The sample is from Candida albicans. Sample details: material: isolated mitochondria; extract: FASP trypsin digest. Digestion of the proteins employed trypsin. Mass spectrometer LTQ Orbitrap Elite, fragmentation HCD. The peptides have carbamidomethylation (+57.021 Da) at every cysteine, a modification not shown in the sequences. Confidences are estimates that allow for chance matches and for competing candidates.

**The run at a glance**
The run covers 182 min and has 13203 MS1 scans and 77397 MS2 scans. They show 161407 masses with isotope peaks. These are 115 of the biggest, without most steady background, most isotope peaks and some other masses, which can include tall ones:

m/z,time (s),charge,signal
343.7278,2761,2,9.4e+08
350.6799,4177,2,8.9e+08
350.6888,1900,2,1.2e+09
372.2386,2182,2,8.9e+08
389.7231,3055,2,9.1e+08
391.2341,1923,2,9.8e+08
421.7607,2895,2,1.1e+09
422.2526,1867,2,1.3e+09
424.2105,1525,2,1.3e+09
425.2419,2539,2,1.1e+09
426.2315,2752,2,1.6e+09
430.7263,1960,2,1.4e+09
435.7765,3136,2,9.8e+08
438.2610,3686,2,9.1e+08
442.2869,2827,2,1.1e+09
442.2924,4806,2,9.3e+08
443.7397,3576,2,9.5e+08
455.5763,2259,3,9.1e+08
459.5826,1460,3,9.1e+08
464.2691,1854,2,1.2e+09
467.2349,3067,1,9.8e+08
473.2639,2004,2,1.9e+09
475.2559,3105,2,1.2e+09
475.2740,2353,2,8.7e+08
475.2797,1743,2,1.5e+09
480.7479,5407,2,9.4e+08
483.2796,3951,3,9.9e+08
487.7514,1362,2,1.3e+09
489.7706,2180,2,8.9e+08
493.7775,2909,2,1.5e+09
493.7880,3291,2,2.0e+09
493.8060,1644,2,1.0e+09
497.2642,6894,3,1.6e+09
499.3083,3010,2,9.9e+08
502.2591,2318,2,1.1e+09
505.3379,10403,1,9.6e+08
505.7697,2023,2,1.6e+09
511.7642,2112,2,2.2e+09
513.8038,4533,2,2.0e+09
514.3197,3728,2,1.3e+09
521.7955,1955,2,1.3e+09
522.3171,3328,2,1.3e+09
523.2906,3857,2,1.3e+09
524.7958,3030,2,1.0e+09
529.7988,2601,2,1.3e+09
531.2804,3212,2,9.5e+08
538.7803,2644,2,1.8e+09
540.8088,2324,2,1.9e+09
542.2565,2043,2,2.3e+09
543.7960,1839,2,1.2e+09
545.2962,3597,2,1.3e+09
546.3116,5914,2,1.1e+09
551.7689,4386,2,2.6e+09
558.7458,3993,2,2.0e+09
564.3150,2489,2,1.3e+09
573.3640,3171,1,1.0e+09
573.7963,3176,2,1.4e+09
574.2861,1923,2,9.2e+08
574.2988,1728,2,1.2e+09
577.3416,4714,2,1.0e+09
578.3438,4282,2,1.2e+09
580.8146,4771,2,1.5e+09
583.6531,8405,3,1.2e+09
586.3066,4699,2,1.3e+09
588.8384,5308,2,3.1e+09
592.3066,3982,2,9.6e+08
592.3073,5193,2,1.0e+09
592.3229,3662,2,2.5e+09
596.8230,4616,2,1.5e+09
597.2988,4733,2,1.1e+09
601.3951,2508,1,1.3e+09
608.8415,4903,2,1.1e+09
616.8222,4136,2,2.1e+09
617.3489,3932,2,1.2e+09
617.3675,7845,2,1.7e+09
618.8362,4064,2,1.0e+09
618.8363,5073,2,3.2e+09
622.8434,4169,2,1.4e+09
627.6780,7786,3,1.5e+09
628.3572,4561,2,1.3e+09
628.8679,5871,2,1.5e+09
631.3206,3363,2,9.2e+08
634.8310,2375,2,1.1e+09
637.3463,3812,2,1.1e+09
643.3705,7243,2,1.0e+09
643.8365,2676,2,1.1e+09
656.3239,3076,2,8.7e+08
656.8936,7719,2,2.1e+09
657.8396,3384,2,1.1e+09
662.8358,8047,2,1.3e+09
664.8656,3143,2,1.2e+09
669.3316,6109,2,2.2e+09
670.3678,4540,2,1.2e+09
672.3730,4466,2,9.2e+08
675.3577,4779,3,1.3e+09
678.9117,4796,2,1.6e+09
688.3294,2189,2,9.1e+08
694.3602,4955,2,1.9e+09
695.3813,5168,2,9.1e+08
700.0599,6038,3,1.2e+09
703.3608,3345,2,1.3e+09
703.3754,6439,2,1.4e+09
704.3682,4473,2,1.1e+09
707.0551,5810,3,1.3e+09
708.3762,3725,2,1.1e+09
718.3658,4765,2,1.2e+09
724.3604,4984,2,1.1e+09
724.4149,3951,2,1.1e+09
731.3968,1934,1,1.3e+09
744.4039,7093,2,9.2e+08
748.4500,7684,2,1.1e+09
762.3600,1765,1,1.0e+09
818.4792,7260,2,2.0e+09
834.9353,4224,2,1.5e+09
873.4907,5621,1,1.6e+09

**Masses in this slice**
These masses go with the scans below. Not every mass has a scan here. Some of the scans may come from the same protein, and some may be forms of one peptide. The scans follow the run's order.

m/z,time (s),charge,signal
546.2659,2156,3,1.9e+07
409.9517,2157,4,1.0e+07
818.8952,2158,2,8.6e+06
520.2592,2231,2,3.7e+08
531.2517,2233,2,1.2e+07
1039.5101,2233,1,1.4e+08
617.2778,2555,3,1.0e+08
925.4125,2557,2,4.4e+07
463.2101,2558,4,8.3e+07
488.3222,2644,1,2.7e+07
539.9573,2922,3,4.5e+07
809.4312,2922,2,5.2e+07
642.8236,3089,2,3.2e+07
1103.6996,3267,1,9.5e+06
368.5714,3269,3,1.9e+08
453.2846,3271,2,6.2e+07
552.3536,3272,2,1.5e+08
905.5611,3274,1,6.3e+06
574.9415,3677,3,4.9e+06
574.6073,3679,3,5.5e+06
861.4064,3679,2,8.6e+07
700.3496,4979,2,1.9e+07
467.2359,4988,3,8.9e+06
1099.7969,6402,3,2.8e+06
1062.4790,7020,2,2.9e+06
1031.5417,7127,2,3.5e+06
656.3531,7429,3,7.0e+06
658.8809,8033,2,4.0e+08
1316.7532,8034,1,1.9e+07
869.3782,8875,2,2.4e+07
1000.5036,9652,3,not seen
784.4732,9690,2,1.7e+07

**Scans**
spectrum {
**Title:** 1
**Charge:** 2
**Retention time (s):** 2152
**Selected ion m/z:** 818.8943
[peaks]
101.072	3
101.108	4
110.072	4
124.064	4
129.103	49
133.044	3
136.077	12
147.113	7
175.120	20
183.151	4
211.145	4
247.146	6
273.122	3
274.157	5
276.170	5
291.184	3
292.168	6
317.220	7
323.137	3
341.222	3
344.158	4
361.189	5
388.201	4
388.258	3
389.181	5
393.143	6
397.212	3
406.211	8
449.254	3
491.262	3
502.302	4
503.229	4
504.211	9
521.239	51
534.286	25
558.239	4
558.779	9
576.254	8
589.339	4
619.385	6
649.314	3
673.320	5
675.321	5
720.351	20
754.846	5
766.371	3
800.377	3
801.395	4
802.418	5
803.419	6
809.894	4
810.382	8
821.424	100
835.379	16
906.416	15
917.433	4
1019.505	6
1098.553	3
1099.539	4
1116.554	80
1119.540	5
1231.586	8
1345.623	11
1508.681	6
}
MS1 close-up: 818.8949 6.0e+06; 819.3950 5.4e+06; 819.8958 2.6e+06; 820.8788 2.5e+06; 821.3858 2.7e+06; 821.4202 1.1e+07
Shortlist: {"KYNDPLADADACKR": "99%"}
Protein: pH-responsive protein 1 (PHR1, P43076)
Peak identities:
175.120 → y1
534.286 → y4
649.314 → y5
720.351 → y6
835.379 → y7
906.416 → y8
1019.505 → y9
1116.554 → y10
558.779 → y10++
1231.586 → y11
1345.623 → y12
673.320 → y12++
1508.681 → y13
754.846 → y13++
292.168 → b2
406.211 → b3
521.239 → b4
802.418 → b7
917.433 → b8
1098.553 → y10-H2O
1099.539 → y10-NH3
274.157 → b2-H2O
388.201 → b3-H2O
389.181 → b3-NH3
503.229 → b4-H2O
504.211 → b4-NH3
101.108 → a1
809.894 → precursor-H2O++
810.382 → precursor-NH3++
183.151 → internal PL-CO
211.145 → internal PL
393.143 → internal YND
397.212 → internal DPLA
133.044 → imm C(cam)
136.077 → imm Y

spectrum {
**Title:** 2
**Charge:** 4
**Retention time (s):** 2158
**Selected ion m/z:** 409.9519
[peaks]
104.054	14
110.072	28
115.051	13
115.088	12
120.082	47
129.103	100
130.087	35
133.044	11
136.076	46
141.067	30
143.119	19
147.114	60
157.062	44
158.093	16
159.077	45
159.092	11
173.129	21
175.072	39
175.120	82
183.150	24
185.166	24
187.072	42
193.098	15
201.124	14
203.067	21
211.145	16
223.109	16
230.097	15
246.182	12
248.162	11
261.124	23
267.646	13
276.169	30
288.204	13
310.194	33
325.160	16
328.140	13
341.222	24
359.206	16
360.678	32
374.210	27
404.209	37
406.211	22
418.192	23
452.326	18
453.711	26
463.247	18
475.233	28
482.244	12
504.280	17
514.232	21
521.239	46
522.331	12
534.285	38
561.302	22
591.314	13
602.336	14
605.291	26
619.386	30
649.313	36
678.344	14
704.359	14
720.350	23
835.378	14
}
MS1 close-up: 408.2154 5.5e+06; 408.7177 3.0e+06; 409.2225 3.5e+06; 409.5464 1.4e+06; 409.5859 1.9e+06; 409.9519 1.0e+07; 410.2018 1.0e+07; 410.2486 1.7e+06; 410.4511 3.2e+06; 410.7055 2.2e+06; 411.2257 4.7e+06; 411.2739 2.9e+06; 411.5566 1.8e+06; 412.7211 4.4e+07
Same neutral mass as scan 1, at another charge and at about the same time. The peaks in common include scan 1's b3, b4, y1, y4, y5, y6 and y7.
Shortlist: {"KYNDPLADADACKR": "99%"}
Protein: pH-responsive protein 1 (PHR1, P43076)
Peak identities:
175.120 → y1
463.247 → y3
534.285 → y4
267.646 → y4++
649.313 → y5
325.160 → y5++
720.350 → y6
360.678 → y6++
835.378 → y7
418.192 → y7++
453.711 → y8++
406.211 → b3
521.239 → b4
261.124 → b4++
158.093 → y1-NH3
133.044 → imm C(cam)
136.076 → imm Y

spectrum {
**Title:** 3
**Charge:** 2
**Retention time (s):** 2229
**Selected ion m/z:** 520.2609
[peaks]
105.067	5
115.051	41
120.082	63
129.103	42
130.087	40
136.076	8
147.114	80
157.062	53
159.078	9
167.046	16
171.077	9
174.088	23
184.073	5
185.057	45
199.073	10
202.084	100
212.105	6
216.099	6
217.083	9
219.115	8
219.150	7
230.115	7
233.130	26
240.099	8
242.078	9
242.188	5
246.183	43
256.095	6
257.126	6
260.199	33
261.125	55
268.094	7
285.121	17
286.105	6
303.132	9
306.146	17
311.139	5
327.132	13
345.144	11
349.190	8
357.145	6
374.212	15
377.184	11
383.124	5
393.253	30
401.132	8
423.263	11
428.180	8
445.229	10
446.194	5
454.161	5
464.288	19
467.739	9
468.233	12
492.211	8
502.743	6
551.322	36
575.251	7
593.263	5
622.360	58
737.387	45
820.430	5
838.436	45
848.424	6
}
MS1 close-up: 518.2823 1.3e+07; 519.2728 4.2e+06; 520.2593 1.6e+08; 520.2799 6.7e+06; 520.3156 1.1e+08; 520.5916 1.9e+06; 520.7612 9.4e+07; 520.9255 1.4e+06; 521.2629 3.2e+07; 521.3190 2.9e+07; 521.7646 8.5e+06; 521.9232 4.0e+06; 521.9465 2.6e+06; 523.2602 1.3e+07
Shortlist: {"SNTDASAFVK": "99%"}
Protein: pH-responsive protein 1 (PHR1, P43076) (or a close relative)
Peak identities:
147.114 → y1
246.183 → y2
393.253 → y3
464.288 → y4
551.322 → y5
622.360 → y6
737.387 → y7
838.436 → y8
202.084 → b2
303.132 → b3
129.103 → y1-H2O
130.087 → y1-NH3
820.430 → y8-H2O
467.739 → y9-H2O++
468.233 → y9-NH3++
184.073 → b2-H2O
185.057 → b2-NH3
285.121 → b3-H2O
286.105 → b3-NH3
401.132 → b4-NH3
174.088 → a2
159.078 → internal AS
199.073 → internal TD-H2O
212.105 → internal ASA-H2O
216.099 → internal NT
217.083 → internal TD
219.115 → internal AF
230.115 → internal ASA
306.146 → internal SAF
345.144 → internal DASA
377.184 → internal ASAF
120.082 → imm F

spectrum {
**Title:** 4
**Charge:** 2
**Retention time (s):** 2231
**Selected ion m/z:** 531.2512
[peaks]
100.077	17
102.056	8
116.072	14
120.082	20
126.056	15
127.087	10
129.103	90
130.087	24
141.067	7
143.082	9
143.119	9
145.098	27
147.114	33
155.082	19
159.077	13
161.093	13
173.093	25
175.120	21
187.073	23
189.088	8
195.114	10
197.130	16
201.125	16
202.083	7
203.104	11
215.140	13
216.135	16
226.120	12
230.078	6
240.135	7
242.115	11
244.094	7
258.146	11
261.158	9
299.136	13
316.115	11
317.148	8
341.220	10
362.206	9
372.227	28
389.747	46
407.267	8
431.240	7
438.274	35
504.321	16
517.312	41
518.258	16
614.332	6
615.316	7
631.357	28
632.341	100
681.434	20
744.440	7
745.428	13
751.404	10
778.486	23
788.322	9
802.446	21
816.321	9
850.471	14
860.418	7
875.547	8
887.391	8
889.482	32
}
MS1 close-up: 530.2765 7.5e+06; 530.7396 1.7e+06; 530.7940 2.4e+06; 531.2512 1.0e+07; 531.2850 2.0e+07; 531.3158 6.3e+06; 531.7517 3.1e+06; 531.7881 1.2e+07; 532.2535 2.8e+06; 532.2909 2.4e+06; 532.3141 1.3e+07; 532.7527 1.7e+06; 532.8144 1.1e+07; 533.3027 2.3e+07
Shortlist: {"SNTDASAFVK with a sodium ion in place of a proton (+21.982 Da) (unlocalised)": "25%"}
Protein: pH-responsive protein 1 (PHR1, P43076) (or a close relative), if the peptide is right
Peak identities:
147.114 → y1
860.418 → y8
202.083 → b2
816.321 → b8
129.103 → y1-H2O
130.087 → y1-NH3
788.322 → a8
120.082 → imm F

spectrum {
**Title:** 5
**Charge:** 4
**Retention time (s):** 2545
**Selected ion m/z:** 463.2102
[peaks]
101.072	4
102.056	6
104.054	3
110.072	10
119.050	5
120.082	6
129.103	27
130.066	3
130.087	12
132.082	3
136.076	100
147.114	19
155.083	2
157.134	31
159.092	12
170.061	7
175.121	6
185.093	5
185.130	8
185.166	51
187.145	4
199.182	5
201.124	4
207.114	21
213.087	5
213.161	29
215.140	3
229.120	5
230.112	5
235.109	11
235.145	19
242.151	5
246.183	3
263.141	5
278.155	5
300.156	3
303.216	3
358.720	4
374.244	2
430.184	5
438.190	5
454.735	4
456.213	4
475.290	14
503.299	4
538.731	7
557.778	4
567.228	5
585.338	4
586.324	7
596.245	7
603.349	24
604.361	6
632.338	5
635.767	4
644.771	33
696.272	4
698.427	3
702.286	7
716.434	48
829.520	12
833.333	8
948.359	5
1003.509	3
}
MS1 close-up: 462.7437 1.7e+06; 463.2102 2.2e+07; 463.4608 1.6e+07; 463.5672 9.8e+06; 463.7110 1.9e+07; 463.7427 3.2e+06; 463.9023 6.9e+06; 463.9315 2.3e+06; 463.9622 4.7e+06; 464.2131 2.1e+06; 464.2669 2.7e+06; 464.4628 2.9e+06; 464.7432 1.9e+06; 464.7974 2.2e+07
Shortlist: {"VYAIDPDKDHEECMK": "99%"}
Protein: pH-responsive protein 1 (PHR1, P43076)
Peak identities:
147.114 → y1
278.155 → y2
438.190 → y3
567.228 → y4
696.272 → y5
833.333 → y6
948.359 → y7
538.731 → y8++
596.245 → y9++
644.771 → y10++
430.184 → y10+++
702.286 → y11++
263.141 → b2
129.103 → y1-H2O
130.087 → y1-NH3
635.767 → y10-H2O++
235.145 → a2
300.156 → internal AID
456.213 → internal DPDK
102.056 → imm E
104.054 → imm M
110.072 → imm H
136.076 → imm Y

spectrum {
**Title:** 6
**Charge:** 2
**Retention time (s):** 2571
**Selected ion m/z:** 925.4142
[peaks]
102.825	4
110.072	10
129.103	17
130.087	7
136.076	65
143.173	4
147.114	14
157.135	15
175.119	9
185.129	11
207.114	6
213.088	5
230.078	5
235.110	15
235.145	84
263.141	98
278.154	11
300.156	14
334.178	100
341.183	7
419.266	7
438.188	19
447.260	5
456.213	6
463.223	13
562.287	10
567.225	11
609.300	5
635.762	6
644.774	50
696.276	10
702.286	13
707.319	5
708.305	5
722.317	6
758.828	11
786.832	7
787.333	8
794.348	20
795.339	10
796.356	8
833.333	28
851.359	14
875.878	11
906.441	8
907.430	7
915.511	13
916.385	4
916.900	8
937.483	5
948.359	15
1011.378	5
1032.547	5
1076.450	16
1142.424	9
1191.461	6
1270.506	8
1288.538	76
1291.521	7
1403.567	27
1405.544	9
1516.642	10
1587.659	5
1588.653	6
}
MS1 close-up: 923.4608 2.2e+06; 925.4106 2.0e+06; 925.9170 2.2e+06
Same neutral mass as scan 5, in a different charge state and at about the same time. Recurring here: that scan's y2, y3, y4, y5, y6, y7, y10++ and y11++.
Shortlist: {"VYAIDPDKDHEECMK": "99%"}
Protein: pH-responsive protein 1 (PHR1, P43076)
Peak identities:
147.114 → y1
278.154 → y2
438.188 → y3
567.225 → y4
696.276 → y5
833.333 → y6
948.359 → y7
1076.450 → y8
1288.538 → y10
644.774 → y10++
1403.567 → y11
702.286 → y11++
1516.642 → y12
758.828 → y12++
794.348 → y13++
875.878 → y14++
263.141 → b2
334.178 → b3
447.260 → b4
562.287 → b5
786.832 → b13++
129.103 → y1-H2O
130.087 → y1-NH3
635.762 → y10-H2O++
235.145 → a2
419.266 → a4
916.900 → precursor-NH3++
157.135 → internal AI-CO
185.129 → internal AI
207.114 → internal YA-CO
213.088 → internal DP
235.110 → internal YA
300.156 → internal AID
341.183 → internal PDK
456.213 → internal DPDK
463.223 → internal YAID
722.317 → internal PDKDHE
110.072 → imm H
136.076 → imm Y
787.333 → b13++ isotope

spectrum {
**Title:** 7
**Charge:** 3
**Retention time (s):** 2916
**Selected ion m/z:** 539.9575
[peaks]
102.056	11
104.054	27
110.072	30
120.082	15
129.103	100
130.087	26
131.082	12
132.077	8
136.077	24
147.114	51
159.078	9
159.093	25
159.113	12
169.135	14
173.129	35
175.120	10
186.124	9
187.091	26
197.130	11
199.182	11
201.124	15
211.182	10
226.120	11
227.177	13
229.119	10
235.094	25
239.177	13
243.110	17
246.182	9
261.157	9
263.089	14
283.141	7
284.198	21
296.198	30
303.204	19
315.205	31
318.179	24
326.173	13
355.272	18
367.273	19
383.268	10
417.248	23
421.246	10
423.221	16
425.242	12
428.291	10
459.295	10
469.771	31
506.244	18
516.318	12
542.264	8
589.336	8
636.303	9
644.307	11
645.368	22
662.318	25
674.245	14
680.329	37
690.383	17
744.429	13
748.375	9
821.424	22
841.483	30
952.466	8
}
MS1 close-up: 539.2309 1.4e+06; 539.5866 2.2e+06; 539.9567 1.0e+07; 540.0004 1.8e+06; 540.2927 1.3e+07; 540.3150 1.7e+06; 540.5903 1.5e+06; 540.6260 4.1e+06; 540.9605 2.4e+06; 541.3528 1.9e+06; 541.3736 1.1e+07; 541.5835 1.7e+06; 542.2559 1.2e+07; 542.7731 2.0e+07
Shortlist: {"KFESSTPPVEVVGNK": "99%"}
Protein: pH-responsive protein 1 (PHR1, P43076)
Peak identities:
147.114 → y1
261.157 → y2
131.082 → y2++
318.179 → y3
417.248 → y4
516.318 → y5
744.429 → y7
841.483 → y8
421.246 → y8++
469.771 → y9++
680.329 → b6
129.103 → y1-H2O
130.087 → y1-NH3
662.318 → b6-H2O
326.173 → internal PVE
425.242 → internal PVEV
102.056 → imm E
120.082 → imm F

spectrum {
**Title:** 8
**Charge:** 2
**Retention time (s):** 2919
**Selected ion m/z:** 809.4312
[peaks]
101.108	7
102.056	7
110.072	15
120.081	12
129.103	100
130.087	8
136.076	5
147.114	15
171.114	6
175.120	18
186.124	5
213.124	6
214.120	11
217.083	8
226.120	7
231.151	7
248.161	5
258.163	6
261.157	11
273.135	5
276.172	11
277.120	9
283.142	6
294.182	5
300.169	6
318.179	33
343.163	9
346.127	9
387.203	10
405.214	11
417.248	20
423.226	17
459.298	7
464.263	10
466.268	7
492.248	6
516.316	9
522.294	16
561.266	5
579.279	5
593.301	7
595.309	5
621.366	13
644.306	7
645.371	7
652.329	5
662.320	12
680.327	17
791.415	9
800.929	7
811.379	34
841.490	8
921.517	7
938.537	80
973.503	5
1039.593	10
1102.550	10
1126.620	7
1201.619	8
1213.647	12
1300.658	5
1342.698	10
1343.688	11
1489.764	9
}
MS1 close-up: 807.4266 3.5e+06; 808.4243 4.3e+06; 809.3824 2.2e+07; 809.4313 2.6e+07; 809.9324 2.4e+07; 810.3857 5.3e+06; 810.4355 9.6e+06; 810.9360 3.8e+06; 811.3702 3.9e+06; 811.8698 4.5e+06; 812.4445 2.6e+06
Same neutral mass as scan 7, at another charge and at about the same time. The peaks in common include scan 7's b6, y1, y2, y3, y4, y5 and y8.
Shortlist: {"KFESSTPPVEVVGNK": "99%"}
Protein: pH-responsive protein 1 (PHR1, P43076)
Peak identities:
147.114 → y1
261.157 → y2
318.179 → y3
417.248 → y4
516.316 → y5
841.490 → y8
938.537 → y9
1039.593 → y10
1126.620 → y11
1213.647 → y12
1342.698 → y13
1489.764 → y14
276.172 → b2
405.214 → b3
492.248 → b4
579.279 → b5
680.327 → b6
973.503 → b9
1102.550 → b10
1201.619 → b11
129.103 → y1-H2O
130.087 → y1-NH3
300.169 → y3-H2O
921.517 → y9-NH3
258.163 → b2-H2O
387.203 → b3-H2O
561.266 → b5-H2O
662.320 → b6-H2O
101.108 → a1
800.929 → precursor-NH3++
217.083 → internal ES
277.120 → internal FE
294.182 → internal PPV
423.226 → internal PPVE
522.294 → internal PPVEV
621.366 → internal PPVEVV
102.056 → imm E
120.081 → imm F

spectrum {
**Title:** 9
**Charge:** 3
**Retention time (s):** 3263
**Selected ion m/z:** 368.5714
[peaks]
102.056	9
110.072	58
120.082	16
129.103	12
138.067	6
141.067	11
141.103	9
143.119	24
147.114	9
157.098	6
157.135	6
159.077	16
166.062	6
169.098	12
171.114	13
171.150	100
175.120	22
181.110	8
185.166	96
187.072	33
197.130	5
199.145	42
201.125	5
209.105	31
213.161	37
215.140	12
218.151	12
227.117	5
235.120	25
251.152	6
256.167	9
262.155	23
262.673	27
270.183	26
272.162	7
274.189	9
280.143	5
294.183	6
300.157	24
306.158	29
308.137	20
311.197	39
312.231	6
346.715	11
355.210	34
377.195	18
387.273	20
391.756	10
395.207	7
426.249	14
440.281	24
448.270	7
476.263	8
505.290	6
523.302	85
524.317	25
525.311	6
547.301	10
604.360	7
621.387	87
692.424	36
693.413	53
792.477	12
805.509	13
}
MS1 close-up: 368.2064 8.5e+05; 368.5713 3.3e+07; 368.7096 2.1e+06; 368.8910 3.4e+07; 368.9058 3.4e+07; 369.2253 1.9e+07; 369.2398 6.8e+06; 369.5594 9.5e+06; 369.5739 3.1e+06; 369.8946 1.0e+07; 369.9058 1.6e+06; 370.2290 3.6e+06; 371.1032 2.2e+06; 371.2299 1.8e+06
Shortlist: {"VVLVGLPAHAK": "99%"}
Protein: Alcohol dehydrogenase 1 (ADH1, P43067)
Peak identities:
147.114 → y1
218.151 → y2
355.210 → y3
426.249 → y4
523.302 → y5
262.155 → y5++
693.413 → y7
792.477 → y8
199.145 → b2
312.231 → b3
129.103 → y1-H2O
201.125 → y2-NH3
171.150 → a2
270.183 → internal LVG
280.143 → internal AHA
306.158 → internal PAH
377.195 → internal PAHA
110.072 → imm H
Probable co-eluting peptide: LGEIAPHLVR, 3+, precursor 368.89. Ions: b2 171.114, y1 175.120, y2 274.189, b3 300.157, y3 387.273, y5 621.387, y6 692.424, y7 805.509

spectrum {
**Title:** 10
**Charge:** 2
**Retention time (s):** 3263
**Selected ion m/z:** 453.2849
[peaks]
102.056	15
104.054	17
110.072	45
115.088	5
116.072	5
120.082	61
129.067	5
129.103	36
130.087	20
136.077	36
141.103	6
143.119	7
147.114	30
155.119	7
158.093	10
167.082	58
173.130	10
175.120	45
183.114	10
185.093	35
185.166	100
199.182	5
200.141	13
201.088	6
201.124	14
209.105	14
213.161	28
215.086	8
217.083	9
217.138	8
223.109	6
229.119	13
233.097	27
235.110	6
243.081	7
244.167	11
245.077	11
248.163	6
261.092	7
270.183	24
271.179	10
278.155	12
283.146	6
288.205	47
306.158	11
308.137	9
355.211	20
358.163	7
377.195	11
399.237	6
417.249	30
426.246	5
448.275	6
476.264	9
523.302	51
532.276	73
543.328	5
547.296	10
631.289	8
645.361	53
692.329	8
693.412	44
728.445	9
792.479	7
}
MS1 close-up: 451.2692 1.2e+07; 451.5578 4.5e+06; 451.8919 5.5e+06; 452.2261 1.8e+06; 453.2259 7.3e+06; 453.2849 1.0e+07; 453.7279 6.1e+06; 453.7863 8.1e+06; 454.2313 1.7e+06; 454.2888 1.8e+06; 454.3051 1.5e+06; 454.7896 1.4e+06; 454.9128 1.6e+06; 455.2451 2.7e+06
Against scan 9, the neutral mass is about 198.14 Da lighter. The two peak together, so the shorter may have broken off the longer in the ion source. The peaks in common include scan 9's y1, y3, y4, y5, y7 and y8.
Shortlist: {"LVGLPAHAK": "99%"}
Protein: Alcohol dehydrogenase 1 (ADH1, P43067)
Peak identities:
147.114 → y1
355.211 → y3
426.246 → y4
523.302 → y5
693.412 → y7
792.479 → y8
213.161 → b2
270.183 → b3
129.103 → y1-H2O
130.087 → y1-NH3
200.141 → y2-H2O
201.124 → y2-NH3
185.166 → a2
306.158 → internal PAH
377.195 → internal PAHA
110.072 → imm H

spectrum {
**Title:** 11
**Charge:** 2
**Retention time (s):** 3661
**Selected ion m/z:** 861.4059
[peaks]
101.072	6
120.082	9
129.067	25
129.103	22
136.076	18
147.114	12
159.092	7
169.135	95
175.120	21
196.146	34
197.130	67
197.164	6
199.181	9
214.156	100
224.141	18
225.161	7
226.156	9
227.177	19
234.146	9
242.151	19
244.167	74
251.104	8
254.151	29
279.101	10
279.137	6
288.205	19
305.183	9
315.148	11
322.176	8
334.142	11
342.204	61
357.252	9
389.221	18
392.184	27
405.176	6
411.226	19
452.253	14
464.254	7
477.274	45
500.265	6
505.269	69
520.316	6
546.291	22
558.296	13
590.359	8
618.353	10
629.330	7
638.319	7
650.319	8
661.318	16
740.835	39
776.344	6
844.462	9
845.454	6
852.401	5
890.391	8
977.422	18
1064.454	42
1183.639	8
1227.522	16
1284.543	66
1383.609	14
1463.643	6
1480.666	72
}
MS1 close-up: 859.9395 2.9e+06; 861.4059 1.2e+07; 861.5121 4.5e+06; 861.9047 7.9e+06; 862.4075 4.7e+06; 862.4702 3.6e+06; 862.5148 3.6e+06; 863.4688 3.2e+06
Shortlist: {"QIPVGYSSNDDEEIR": "99%"}
Protein: pH-responsive protein 1 (PHR1, P43076)
Peak identities:
175.120 → y1
288.205 → y2
546.291 → y4
661.318 → y5
776.344 → y6
890.391 → y7
977.422 → y8
1064.454 → y9
1227.522 → y10
1284.543 → y11
1383.609 → y12
1480.666 → y13
740.835 → y13++
242.151 → b2
1463.643 → y13-NH3
224.141 → b2-H2O
322.176 → b3-NH3
101.072 → a1
214.156 → a2
852.401 → precursor-H2O++
169.135 → internal PV-CO
197.130 → internal PV
251.104 → internal YS
254.151 → internal PVG
136.076 → imm Y

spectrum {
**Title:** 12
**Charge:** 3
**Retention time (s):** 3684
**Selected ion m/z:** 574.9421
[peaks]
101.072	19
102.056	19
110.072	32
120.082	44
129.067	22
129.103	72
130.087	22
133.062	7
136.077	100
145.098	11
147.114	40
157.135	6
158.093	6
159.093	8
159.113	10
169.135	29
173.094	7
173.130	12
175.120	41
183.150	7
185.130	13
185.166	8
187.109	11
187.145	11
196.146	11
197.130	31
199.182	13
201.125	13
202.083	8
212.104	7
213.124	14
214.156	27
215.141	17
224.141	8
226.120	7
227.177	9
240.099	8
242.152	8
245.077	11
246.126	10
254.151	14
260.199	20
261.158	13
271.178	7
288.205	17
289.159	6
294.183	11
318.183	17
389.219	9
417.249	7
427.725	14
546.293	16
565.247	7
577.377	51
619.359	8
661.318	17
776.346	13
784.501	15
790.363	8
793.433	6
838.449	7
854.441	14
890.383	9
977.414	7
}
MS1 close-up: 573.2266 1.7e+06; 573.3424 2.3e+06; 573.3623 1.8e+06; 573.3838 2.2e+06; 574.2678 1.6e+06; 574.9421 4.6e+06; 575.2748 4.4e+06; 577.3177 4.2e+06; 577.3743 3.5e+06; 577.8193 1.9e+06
Shortlist: {"QIPVGYSSNDDEEIR selected as M+1": "99%"}
Protein: pH-responsive protein 1 (PHR1, P43076)
Peak identities:
175.120 → y1
288.205 → y2
417.249 → y3
546.293 → y4
661.318 → y5
776.346 → y6
890.383 → y7
977.414 → y8
242.152 → b2
158.093 → y1-NH3
271.178 → y2-NH3
224.141 → b2-H2O
101.072 → a1
214.156 → a2
254.151 → internal PVG
102.056 → imm E
136.077 → imm Y

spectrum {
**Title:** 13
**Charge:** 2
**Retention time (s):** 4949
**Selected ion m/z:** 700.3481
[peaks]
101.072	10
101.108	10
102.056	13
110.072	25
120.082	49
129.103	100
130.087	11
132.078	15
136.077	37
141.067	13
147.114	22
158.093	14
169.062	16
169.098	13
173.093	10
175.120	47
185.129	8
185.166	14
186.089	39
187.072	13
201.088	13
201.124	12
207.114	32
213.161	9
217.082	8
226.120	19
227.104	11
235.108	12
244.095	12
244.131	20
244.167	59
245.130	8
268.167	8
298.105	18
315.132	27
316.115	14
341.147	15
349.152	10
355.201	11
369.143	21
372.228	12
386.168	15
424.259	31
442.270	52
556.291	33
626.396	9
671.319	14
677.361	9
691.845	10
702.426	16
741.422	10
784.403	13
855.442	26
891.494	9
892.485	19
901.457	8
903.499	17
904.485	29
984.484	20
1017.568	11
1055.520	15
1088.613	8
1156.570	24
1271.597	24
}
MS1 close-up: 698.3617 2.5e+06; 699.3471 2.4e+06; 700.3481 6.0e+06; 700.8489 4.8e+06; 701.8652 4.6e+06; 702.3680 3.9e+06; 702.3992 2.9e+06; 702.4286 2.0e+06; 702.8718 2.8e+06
Shortlist: {"KDTAEAIDFFSR": "99%"}
Protein: Alcohol dehydrogenase 1 (ADH1, P43067)
Peak identities:
175.120 → y1
556.291 → y4
671.319 → y5
784.403 → y6
855.442 → y7
984.484 → y8
1055.520 → y9
1156.570 → y10
1271.597 → y11
244.131 → b2
158.093 → y1-NH3
226.120 → b2-H2O
227.104 → b2-NH3
101.108 → a1
102.056 → imm E
120.082 → imm F

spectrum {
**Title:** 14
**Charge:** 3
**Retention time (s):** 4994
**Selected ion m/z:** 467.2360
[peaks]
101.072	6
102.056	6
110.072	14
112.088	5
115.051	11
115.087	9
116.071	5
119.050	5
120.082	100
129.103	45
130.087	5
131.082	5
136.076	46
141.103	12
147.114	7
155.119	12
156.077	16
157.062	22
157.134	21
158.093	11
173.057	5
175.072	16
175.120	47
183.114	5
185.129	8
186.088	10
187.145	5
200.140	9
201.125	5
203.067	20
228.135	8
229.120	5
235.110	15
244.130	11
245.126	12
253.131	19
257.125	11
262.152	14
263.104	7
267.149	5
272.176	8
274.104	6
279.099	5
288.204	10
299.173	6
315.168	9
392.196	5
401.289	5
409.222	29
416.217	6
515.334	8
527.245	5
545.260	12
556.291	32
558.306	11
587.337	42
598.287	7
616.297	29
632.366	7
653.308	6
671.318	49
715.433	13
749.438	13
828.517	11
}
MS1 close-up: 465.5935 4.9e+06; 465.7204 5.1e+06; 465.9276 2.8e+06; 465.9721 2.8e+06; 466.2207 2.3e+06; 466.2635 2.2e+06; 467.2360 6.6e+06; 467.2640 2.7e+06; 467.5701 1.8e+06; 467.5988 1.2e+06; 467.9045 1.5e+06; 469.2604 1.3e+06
Same neutral mass as scan 13, at another charge. Shared peaks include scan 13's b2, y1, y4 and y5.
Shortlist: {"KDTAEAIDFFSR": "99%"}
Protein: Alcohol dehydrogenase 1 (ADH1, P43067)
Peak identities:
175.120 → y1
262.152 → y2
409.222 → y3
556.291 → y4
671.318 → y5
244.130 → b2
416.217 → b4
545.260 → b5
616.297 → b6
158.093 → y1-NH3
245.126 → y2-NH3
392.196 → y3-NH3
653.308 → y5-H2O
527.245 → b5-H2O
598.287 → b6-H2O
157.134 → internal AI-CO
185.129 → internal AI
201.125 → internal ID-CO
229.120 → internal ID
235.110 → internal FS
263.104 → internal DF
102.056 → imm E
112.088 → imm R-NH3
120.082 → imm F
Probable co-eluting peptide: SDAANLLKPMLAR, 3+, precursor 467.26. Ions: b2 203.067, b3 274.104, y5 587.337, y6 715.433, y7 828.517

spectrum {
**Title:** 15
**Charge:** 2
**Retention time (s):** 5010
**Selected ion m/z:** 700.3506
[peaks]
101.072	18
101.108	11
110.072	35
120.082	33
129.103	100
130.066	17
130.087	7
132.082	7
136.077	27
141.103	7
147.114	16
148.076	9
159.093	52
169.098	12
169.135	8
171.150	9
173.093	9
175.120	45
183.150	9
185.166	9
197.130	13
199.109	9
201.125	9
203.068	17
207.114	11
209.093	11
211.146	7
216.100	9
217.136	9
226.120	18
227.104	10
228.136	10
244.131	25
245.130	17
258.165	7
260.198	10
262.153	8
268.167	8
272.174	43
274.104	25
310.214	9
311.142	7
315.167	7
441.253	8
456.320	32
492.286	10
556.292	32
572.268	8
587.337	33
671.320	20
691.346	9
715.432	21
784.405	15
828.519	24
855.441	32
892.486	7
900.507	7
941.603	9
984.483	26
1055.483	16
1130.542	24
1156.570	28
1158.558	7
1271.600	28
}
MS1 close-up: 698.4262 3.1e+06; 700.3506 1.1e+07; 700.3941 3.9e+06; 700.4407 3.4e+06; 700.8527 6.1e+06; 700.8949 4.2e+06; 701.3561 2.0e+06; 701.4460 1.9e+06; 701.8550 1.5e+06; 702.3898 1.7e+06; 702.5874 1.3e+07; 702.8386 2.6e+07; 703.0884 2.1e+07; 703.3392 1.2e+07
The same neutral mass as scan 14, at another charge and at about the same time. Shared peaks include scan 14's b2, y1, y2, y4 and y5.
Shortlist: {"KDTAEAIDFFSR": "99%"}
Protein: Alcohol dehydrogenase 1 (ADH1, P43067)
Peak identities:
175.120 → y1
262.153 → y2
556.292 → y4
671.320 → y5
784.405 → y6
855.441 → y7
984.483 → y8
1156.570 → y10
1271.600 → y11
244.131 → b2
226.120 → b2-H2O
227.104 → b2-NH3
101.108 → a1
691.346 → precursor-H2O++
120.082 → imm F
Probable co-eluting peptide: SDAANLLKPMLAR, 2+, precursor 700.40. Ions: b2 203.068, b3 274.104, b6 572.268, y5 587.337, y6 715.432, y7 828.519, y8 941.603

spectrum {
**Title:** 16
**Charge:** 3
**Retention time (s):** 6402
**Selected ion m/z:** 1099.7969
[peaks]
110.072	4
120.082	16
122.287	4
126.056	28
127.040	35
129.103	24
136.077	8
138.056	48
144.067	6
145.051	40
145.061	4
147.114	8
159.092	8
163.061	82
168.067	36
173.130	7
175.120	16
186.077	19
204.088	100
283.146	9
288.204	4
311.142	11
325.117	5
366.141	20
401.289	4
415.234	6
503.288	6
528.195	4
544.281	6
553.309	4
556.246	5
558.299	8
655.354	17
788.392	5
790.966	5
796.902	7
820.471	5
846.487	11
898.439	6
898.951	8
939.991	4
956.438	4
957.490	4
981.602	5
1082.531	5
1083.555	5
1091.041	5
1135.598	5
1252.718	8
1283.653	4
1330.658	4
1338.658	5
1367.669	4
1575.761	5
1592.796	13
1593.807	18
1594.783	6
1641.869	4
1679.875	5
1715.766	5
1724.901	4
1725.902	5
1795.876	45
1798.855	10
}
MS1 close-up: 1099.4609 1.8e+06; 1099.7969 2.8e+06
Shortlist: {"FYFSNN[Glycan:HexNAc2Hex8]GSQFLIR selected as M+2": "90%"}
Protein: pH-responsive protein 1 (PHR1, P43076)
Peak identities:
175.120 → y1
288.204 → y2
401.289 → y3
820.471 → y7
1135.598 → y10
311.142 → b2
283.146 → a2
138.056 → HexNAc fragment oxonium
144.067 → HexNAc fragment oxonium
168.067 → HexNAc-2H2O oxonium
186.077 → HexNAc-H2O oxonium
204.088 → HexNAc oxonium
366.141 → HexHexNAc oxonium
528.195 → Hex2HexNAc oxonium
796.902 → Y0++
898.439 → Y1++
1592.796 → Y0
1795.876 → Y1
145.061 → internal GS
120.082 → imm F
136.077 → imm Y
1593.807 → Y0 isotope

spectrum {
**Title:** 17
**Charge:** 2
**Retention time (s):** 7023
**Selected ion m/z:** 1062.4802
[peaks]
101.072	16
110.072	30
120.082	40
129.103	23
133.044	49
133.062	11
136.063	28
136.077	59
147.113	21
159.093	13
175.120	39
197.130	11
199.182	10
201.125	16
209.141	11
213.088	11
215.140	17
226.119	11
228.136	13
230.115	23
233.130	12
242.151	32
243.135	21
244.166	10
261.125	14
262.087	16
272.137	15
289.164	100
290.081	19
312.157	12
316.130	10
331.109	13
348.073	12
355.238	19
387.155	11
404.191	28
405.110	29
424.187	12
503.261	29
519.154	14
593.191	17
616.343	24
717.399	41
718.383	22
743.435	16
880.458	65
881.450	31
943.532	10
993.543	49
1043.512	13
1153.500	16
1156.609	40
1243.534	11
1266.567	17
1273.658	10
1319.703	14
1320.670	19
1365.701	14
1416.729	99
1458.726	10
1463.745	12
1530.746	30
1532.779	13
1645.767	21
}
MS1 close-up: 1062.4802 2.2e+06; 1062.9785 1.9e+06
Shortlist: {"STCEDNPYYLYTIVDNR selected as M+1": "99%"}
Protein: Mea1p (MEA1, Q5ANI4)
Peak identities:
175.120 → y1
289.164 → y2
404.191 → y3
503.261 → y4
616.343 → y5
717.399 → y6
880.458 → y7
993.543 → y8
1156.609 → y9
1416.729 → y11
593.191 → b5
272.137 → y2-NH3
331.109 → b3-H2O
197.130 → internal TI-H2O
215.140 → internal TI
233.130 → internal PY-CO
261.125 → internal PY
262.087 → internal TC
290.081 → internal CE
405.110 → internal CED
424.187 → internal PYY
519.154 → internal CEDN
133.044 → imm C(cam)
136.077 → imm Y

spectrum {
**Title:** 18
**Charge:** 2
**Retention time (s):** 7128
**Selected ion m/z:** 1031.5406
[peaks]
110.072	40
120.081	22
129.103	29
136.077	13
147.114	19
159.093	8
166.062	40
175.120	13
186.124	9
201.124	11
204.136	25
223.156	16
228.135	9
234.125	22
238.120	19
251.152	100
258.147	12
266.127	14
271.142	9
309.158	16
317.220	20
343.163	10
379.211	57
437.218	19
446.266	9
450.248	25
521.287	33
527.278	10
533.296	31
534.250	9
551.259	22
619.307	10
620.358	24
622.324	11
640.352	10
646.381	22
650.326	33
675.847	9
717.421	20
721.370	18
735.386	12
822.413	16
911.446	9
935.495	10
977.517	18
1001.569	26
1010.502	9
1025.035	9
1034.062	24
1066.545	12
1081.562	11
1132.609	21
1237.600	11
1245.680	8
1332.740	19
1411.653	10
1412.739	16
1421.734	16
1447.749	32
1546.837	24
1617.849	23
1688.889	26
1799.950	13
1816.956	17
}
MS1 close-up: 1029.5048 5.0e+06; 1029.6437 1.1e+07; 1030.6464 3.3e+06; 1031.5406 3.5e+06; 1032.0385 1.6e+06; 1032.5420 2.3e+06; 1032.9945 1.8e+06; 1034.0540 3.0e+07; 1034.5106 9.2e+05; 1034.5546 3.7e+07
Shortlist: unknown

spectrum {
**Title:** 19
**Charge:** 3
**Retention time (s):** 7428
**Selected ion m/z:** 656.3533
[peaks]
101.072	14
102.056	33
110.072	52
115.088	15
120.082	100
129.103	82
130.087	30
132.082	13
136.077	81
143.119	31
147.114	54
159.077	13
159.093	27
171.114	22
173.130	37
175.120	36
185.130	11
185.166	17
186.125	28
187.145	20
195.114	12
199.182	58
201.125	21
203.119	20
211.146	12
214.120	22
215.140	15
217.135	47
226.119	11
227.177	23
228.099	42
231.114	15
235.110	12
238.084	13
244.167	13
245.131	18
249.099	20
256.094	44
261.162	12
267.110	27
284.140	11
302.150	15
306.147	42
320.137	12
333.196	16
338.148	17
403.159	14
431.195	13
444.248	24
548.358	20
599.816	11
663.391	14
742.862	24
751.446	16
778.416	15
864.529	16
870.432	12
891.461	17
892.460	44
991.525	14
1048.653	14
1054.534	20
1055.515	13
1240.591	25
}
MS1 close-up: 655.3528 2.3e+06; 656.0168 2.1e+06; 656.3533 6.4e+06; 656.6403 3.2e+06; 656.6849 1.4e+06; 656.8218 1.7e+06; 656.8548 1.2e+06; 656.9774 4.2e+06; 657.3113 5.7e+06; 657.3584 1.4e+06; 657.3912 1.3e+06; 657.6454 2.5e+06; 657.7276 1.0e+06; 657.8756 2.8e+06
Shortlist: {"LLGIGKDDYVNDDLFIR selected as M+1": "90%"}
Protein: Mea1p (MEA1, Q5ANI4)
Peak identities:
175.120 → y1
548.358 → y4
663.391 → y5
778.416 → y6
892.460 → y7
991.525 → y8
870.432 → y15++
227.177 → b2
199.182 → a2
120.082 → imm F
136.077 → imm Y

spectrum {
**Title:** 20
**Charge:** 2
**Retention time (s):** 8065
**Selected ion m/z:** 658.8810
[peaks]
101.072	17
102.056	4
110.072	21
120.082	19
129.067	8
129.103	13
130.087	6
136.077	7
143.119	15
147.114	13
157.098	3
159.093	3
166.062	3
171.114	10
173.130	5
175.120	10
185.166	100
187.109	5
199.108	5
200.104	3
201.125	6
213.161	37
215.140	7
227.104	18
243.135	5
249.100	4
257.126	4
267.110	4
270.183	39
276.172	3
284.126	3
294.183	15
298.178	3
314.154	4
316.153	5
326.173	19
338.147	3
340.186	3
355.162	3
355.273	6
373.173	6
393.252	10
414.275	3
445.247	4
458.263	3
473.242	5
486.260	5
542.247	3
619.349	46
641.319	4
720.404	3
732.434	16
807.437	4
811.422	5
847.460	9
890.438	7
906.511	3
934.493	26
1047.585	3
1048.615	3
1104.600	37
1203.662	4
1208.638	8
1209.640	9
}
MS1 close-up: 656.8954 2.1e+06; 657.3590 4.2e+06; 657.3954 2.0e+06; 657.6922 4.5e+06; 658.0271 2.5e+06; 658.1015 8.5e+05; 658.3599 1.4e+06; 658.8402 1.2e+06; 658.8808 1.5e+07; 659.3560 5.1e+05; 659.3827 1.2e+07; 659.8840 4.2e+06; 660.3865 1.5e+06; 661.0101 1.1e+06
Shortlist: {"IVGLSDLPEVFK": "99%"}
Protein: Alcohol dehydrogenase 1 (ADH1, P43067)
Peak identities:
147.114 → y1
294.183 → y2
393.252 → y3
619.349 → y5
732.434 → y6
847.460 → y7
934.493 → y8
1047.585 → y9
1104.600 → y10
1203.662 → y11
213.161 → b2
270.183 → b3
129.103 → y1-H2O
130.087 → y1-NH3
276.172 → y2-H2O
185.166 → a2
143.119 → internal GL-CO
157.098 → internal VG
171.114 → internal GL
173.130 → internal LS-CO
199.108 → internal PE-CO
201.125 → internal LS
227.104 → internal PE
316.153 → internal LSD
326.173 → internal DLP
340.186 → internal LPE
373.173 → internal GLSD
473.242 → internal PEVF
102.056 → imm E
120.082 → imm F

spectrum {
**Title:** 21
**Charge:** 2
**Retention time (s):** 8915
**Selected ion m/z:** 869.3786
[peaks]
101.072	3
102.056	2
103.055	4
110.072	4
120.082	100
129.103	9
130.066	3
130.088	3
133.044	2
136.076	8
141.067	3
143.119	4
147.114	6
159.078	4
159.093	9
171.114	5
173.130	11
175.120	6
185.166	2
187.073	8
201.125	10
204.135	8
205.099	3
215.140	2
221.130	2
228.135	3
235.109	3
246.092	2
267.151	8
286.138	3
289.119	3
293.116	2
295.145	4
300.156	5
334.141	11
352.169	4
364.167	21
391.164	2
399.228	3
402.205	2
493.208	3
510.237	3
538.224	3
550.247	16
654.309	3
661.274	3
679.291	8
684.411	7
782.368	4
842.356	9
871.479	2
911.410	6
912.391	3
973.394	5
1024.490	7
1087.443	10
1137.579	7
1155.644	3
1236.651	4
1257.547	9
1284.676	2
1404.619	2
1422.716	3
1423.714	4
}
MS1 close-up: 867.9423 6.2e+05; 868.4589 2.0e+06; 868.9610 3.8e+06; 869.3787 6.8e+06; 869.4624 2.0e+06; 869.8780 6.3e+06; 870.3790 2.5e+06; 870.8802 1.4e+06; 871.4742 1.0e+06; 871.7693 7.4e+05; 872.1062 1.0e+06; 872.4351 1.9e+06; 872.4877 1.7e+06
Shortlist: {"ADFFGINMYEWCGK": "99%"}
Protein: pH-responsive protein 1 (PHR1, P43076)
Peak identities:
147.114 → y1
204.135 → y2
364.167 → y3
550.247 → y4
679.291 → y5
842.356 → y6
973.394 → y7
1087.443 → y8
1257.547 → y10
1404.619 → y11
187.073 → b2
334.141 → b3
129.103 → y1-H2O
130.088 → y1-NH3
661.274 → y5-H2O
159.078 → a2
143.119 → internal GI-CO
171.114 → internal GI
205.099 → internal FG
228.135 → internal IN
246.092 → internal NM
267.151 → internal FF-CO
293.116 → internal YE
295.145 → internal FF
352.169 → internal FFG
102.056 → imm E
120.082 → imm F
133.044 → imm C(cam)
136.076 → imm Y
159.093 → imm W

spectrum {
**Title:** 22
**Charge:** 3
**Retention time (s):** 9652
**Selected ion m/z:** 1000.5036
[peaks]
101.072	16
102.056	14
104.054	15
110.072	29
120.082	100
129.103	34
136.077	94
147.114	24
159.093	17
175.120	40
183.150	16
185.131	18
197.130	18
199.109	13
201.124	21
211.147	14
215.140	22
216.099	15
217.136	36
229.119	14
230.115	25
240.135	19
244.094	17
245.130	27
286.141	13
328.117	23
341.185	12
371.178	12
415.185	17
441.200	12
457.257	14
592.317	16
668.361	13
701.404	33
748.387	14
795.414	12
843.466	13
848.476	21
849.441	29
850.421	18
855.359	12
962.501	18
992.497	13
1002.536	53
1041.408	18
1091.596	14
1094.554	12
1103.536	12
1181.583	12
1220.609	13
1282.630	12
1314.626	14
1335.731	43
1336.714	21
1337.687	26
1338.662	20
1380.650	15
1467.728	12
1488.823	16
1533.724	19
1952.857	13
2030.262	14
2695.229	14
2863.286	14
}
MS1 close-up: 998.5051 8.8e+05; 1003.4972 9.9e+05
Shortlist: not identified

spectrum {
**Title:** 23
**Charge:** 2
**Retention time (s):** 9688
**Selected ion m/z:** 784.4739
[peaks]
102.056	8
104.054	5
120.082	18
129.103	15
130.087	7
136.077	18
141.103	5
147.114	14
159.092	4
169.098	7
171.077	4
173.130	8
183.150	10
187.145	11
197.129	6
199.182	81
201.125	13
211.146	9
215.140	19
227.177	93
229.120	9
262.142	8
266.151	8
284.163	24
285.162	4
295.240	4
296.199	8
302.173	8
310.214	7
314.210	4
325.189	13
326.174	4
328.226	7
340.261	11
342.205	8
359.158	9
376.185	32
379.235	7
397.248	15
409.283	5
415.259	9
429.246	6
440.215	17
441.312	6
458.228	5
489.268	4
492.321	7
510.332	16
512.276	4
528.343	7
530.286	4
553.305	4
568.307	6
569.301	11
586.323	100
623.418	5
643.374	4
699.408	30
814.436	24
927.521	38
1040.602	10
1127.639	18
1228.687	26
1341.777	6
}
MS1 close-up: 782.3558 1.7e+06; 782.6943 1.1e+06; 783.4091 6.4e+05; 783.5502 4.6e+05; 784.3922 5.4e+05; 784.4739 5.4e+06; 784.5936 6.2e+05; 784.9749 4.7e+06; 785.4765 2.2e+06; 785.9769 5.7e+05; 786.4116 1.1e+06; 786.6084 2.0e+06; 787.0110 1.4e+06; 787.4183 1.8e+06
Shortlist: {"LLITSILDLPINDK": "99%"}
Protein: Mea1p (MEA1, Q5ANI4)
Peak identities:
147.114 → y1
262.142 → y2
376.185 → y3
489.268 → y4
586.323 → y5
699.408 → y6
814.436 → y7
927.521 → y8
1040.602 → y9
1127.639 → y10
1228.687 → y11
1341.777 → y12
227.177 → b2
340.261 → b3
441.312 → b4
528.343 → b5
129.103 → y1-H2O
130.087 → y1-NH3
359.158 → y3-NH3
568.307 → y5-H2O
569.301 → y5-NH3
510.332 → b5-H2O
623.418 → b6-H2O
199.182 → a2
173.130 → internal SI-CO
183.150 → internal LP-CO
187.145 → internal IT-CO
197.129 → internal IT-H2O
201.125 → internal SI
211.146 → internal LP
215.140 → internal IT
229.120 → internal LD
284.163 → internal ITS-H2O
296.199 → internal SIL-H2O
302.173 → internal ITS
310.214 → internal LIT-H2O
314.210 → internal SIL
325.189 → internal PIN
326.174 → internal DLP
328.226 → internal LIT
342.205 → internal ILD
415.259 → internal LITS
440.215 → internal PIND

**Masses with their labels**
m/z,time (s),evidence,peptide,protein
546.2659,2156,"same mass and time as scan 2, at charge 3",KYNDPLADADACKR,PHR1
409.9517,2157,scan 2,KYNDPLADADACKR,PHR1
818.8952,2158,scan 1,KYNDPLADADACKR,PHR1
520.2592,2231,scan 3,SNTDASAFVK,PHR1 (or a close relative)
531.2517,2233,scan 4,SNTDASAFVK + a sodium ion in place of a proton (+21.982 Da) (site open) (only a guess),"PHR1 (or a close relative), if the peptide is right"
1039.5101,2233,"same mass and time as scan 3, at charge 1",SNTDASAFVK,PHR1 (or a close relative)
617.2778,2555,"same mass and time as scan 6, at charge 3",VYAIDPDKDHEECMK,PHR1
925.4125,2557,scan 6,VYAIDPDKDHEECMK,PHR1
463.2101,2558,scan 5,VYAIDPDKDHEECMK,PHR1
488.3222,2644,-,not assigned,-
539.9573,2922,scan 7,KFESSTPPVEVVGNK,PHR1
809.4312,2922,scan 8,KFESSTPPVEVVGNK,PHR1
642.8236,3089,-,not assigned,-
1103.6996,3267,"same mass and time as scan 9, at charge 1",VVLVGLPAHAK,ADH1
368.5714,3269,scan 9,VVLVGLPAHAK,ADH1
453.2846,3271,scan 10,LVGLPAHAK,ADH1
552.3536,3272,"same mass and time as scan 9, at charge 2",VVLVGLPAHAK,ADH1
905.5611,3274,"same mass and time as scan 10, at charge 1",LVGLPAHAK,ADH1
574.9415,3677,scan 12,QIPVGYSSNDDEEIR selected as M+1,PHR1
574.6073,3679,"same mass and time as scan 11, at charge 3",QIPVGYSSNDDEEIR,PHR1
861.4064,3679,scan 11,QIPVGYSSNDDEEIR,PHR1
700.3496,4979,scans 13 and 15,KDTAEAIDFFSR,ADH1
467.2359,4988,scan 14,KDTAEAIDFFSR,ADH1
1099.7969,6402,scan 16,FYFSNN[Glycan:HexNAc2Hex8]GSQFLIR selected as M+2,PHR1
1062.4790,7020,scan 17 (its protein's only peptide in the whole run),STCEDNPYYLYTIVDNR selected as M+1,MEA1 (rests on one peptide)
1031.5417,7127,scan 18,not assigned,-
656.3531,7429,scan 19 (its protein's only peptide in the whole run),LLGIGKDDYVNDDLFIR selected as M+1,MEA1 (rests on one peptide)
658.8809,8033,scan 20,IVGLSDLPEVFK,ADH1
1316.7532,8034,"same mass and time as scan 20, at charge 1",IVGLSDLPEVFK,ADH1
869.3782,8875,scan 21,ADFFGINMYEWCGK,PHR1
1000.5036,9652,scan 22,not assigned,-
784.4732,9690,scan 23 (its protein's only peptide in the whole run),LLITSILDLPINDK,MEA1 (rests on one peptide)

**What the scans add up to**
- Scans 1, 2, 3, 5, 6, 7, 8, 11, 12, 16 and 21: 7 peptides of pH-responsive protein 1 (PHR1, P43076). These scans cover residues 21-48, 71-84, 99-113, 175-184, 201-215 and 231-244 of its 548 residues. 1 of the peptides could also come from a close relative. Scan 4 may belong here too.
- Scans 9, 10, 13, 14, 15 and 20: 4 peptides of Alcohol dehydrogenase 1 (ADH1, P43067). These scans cover residues 268-278, 302-313 and 322-333 of its 350 residues.
- Scans 17, 19 and 23: 3 peptides of Mea1p (MEA1, Q5ANI4). These scans cover residues 74-90, 162-175 and 186-202 of its 629 residues.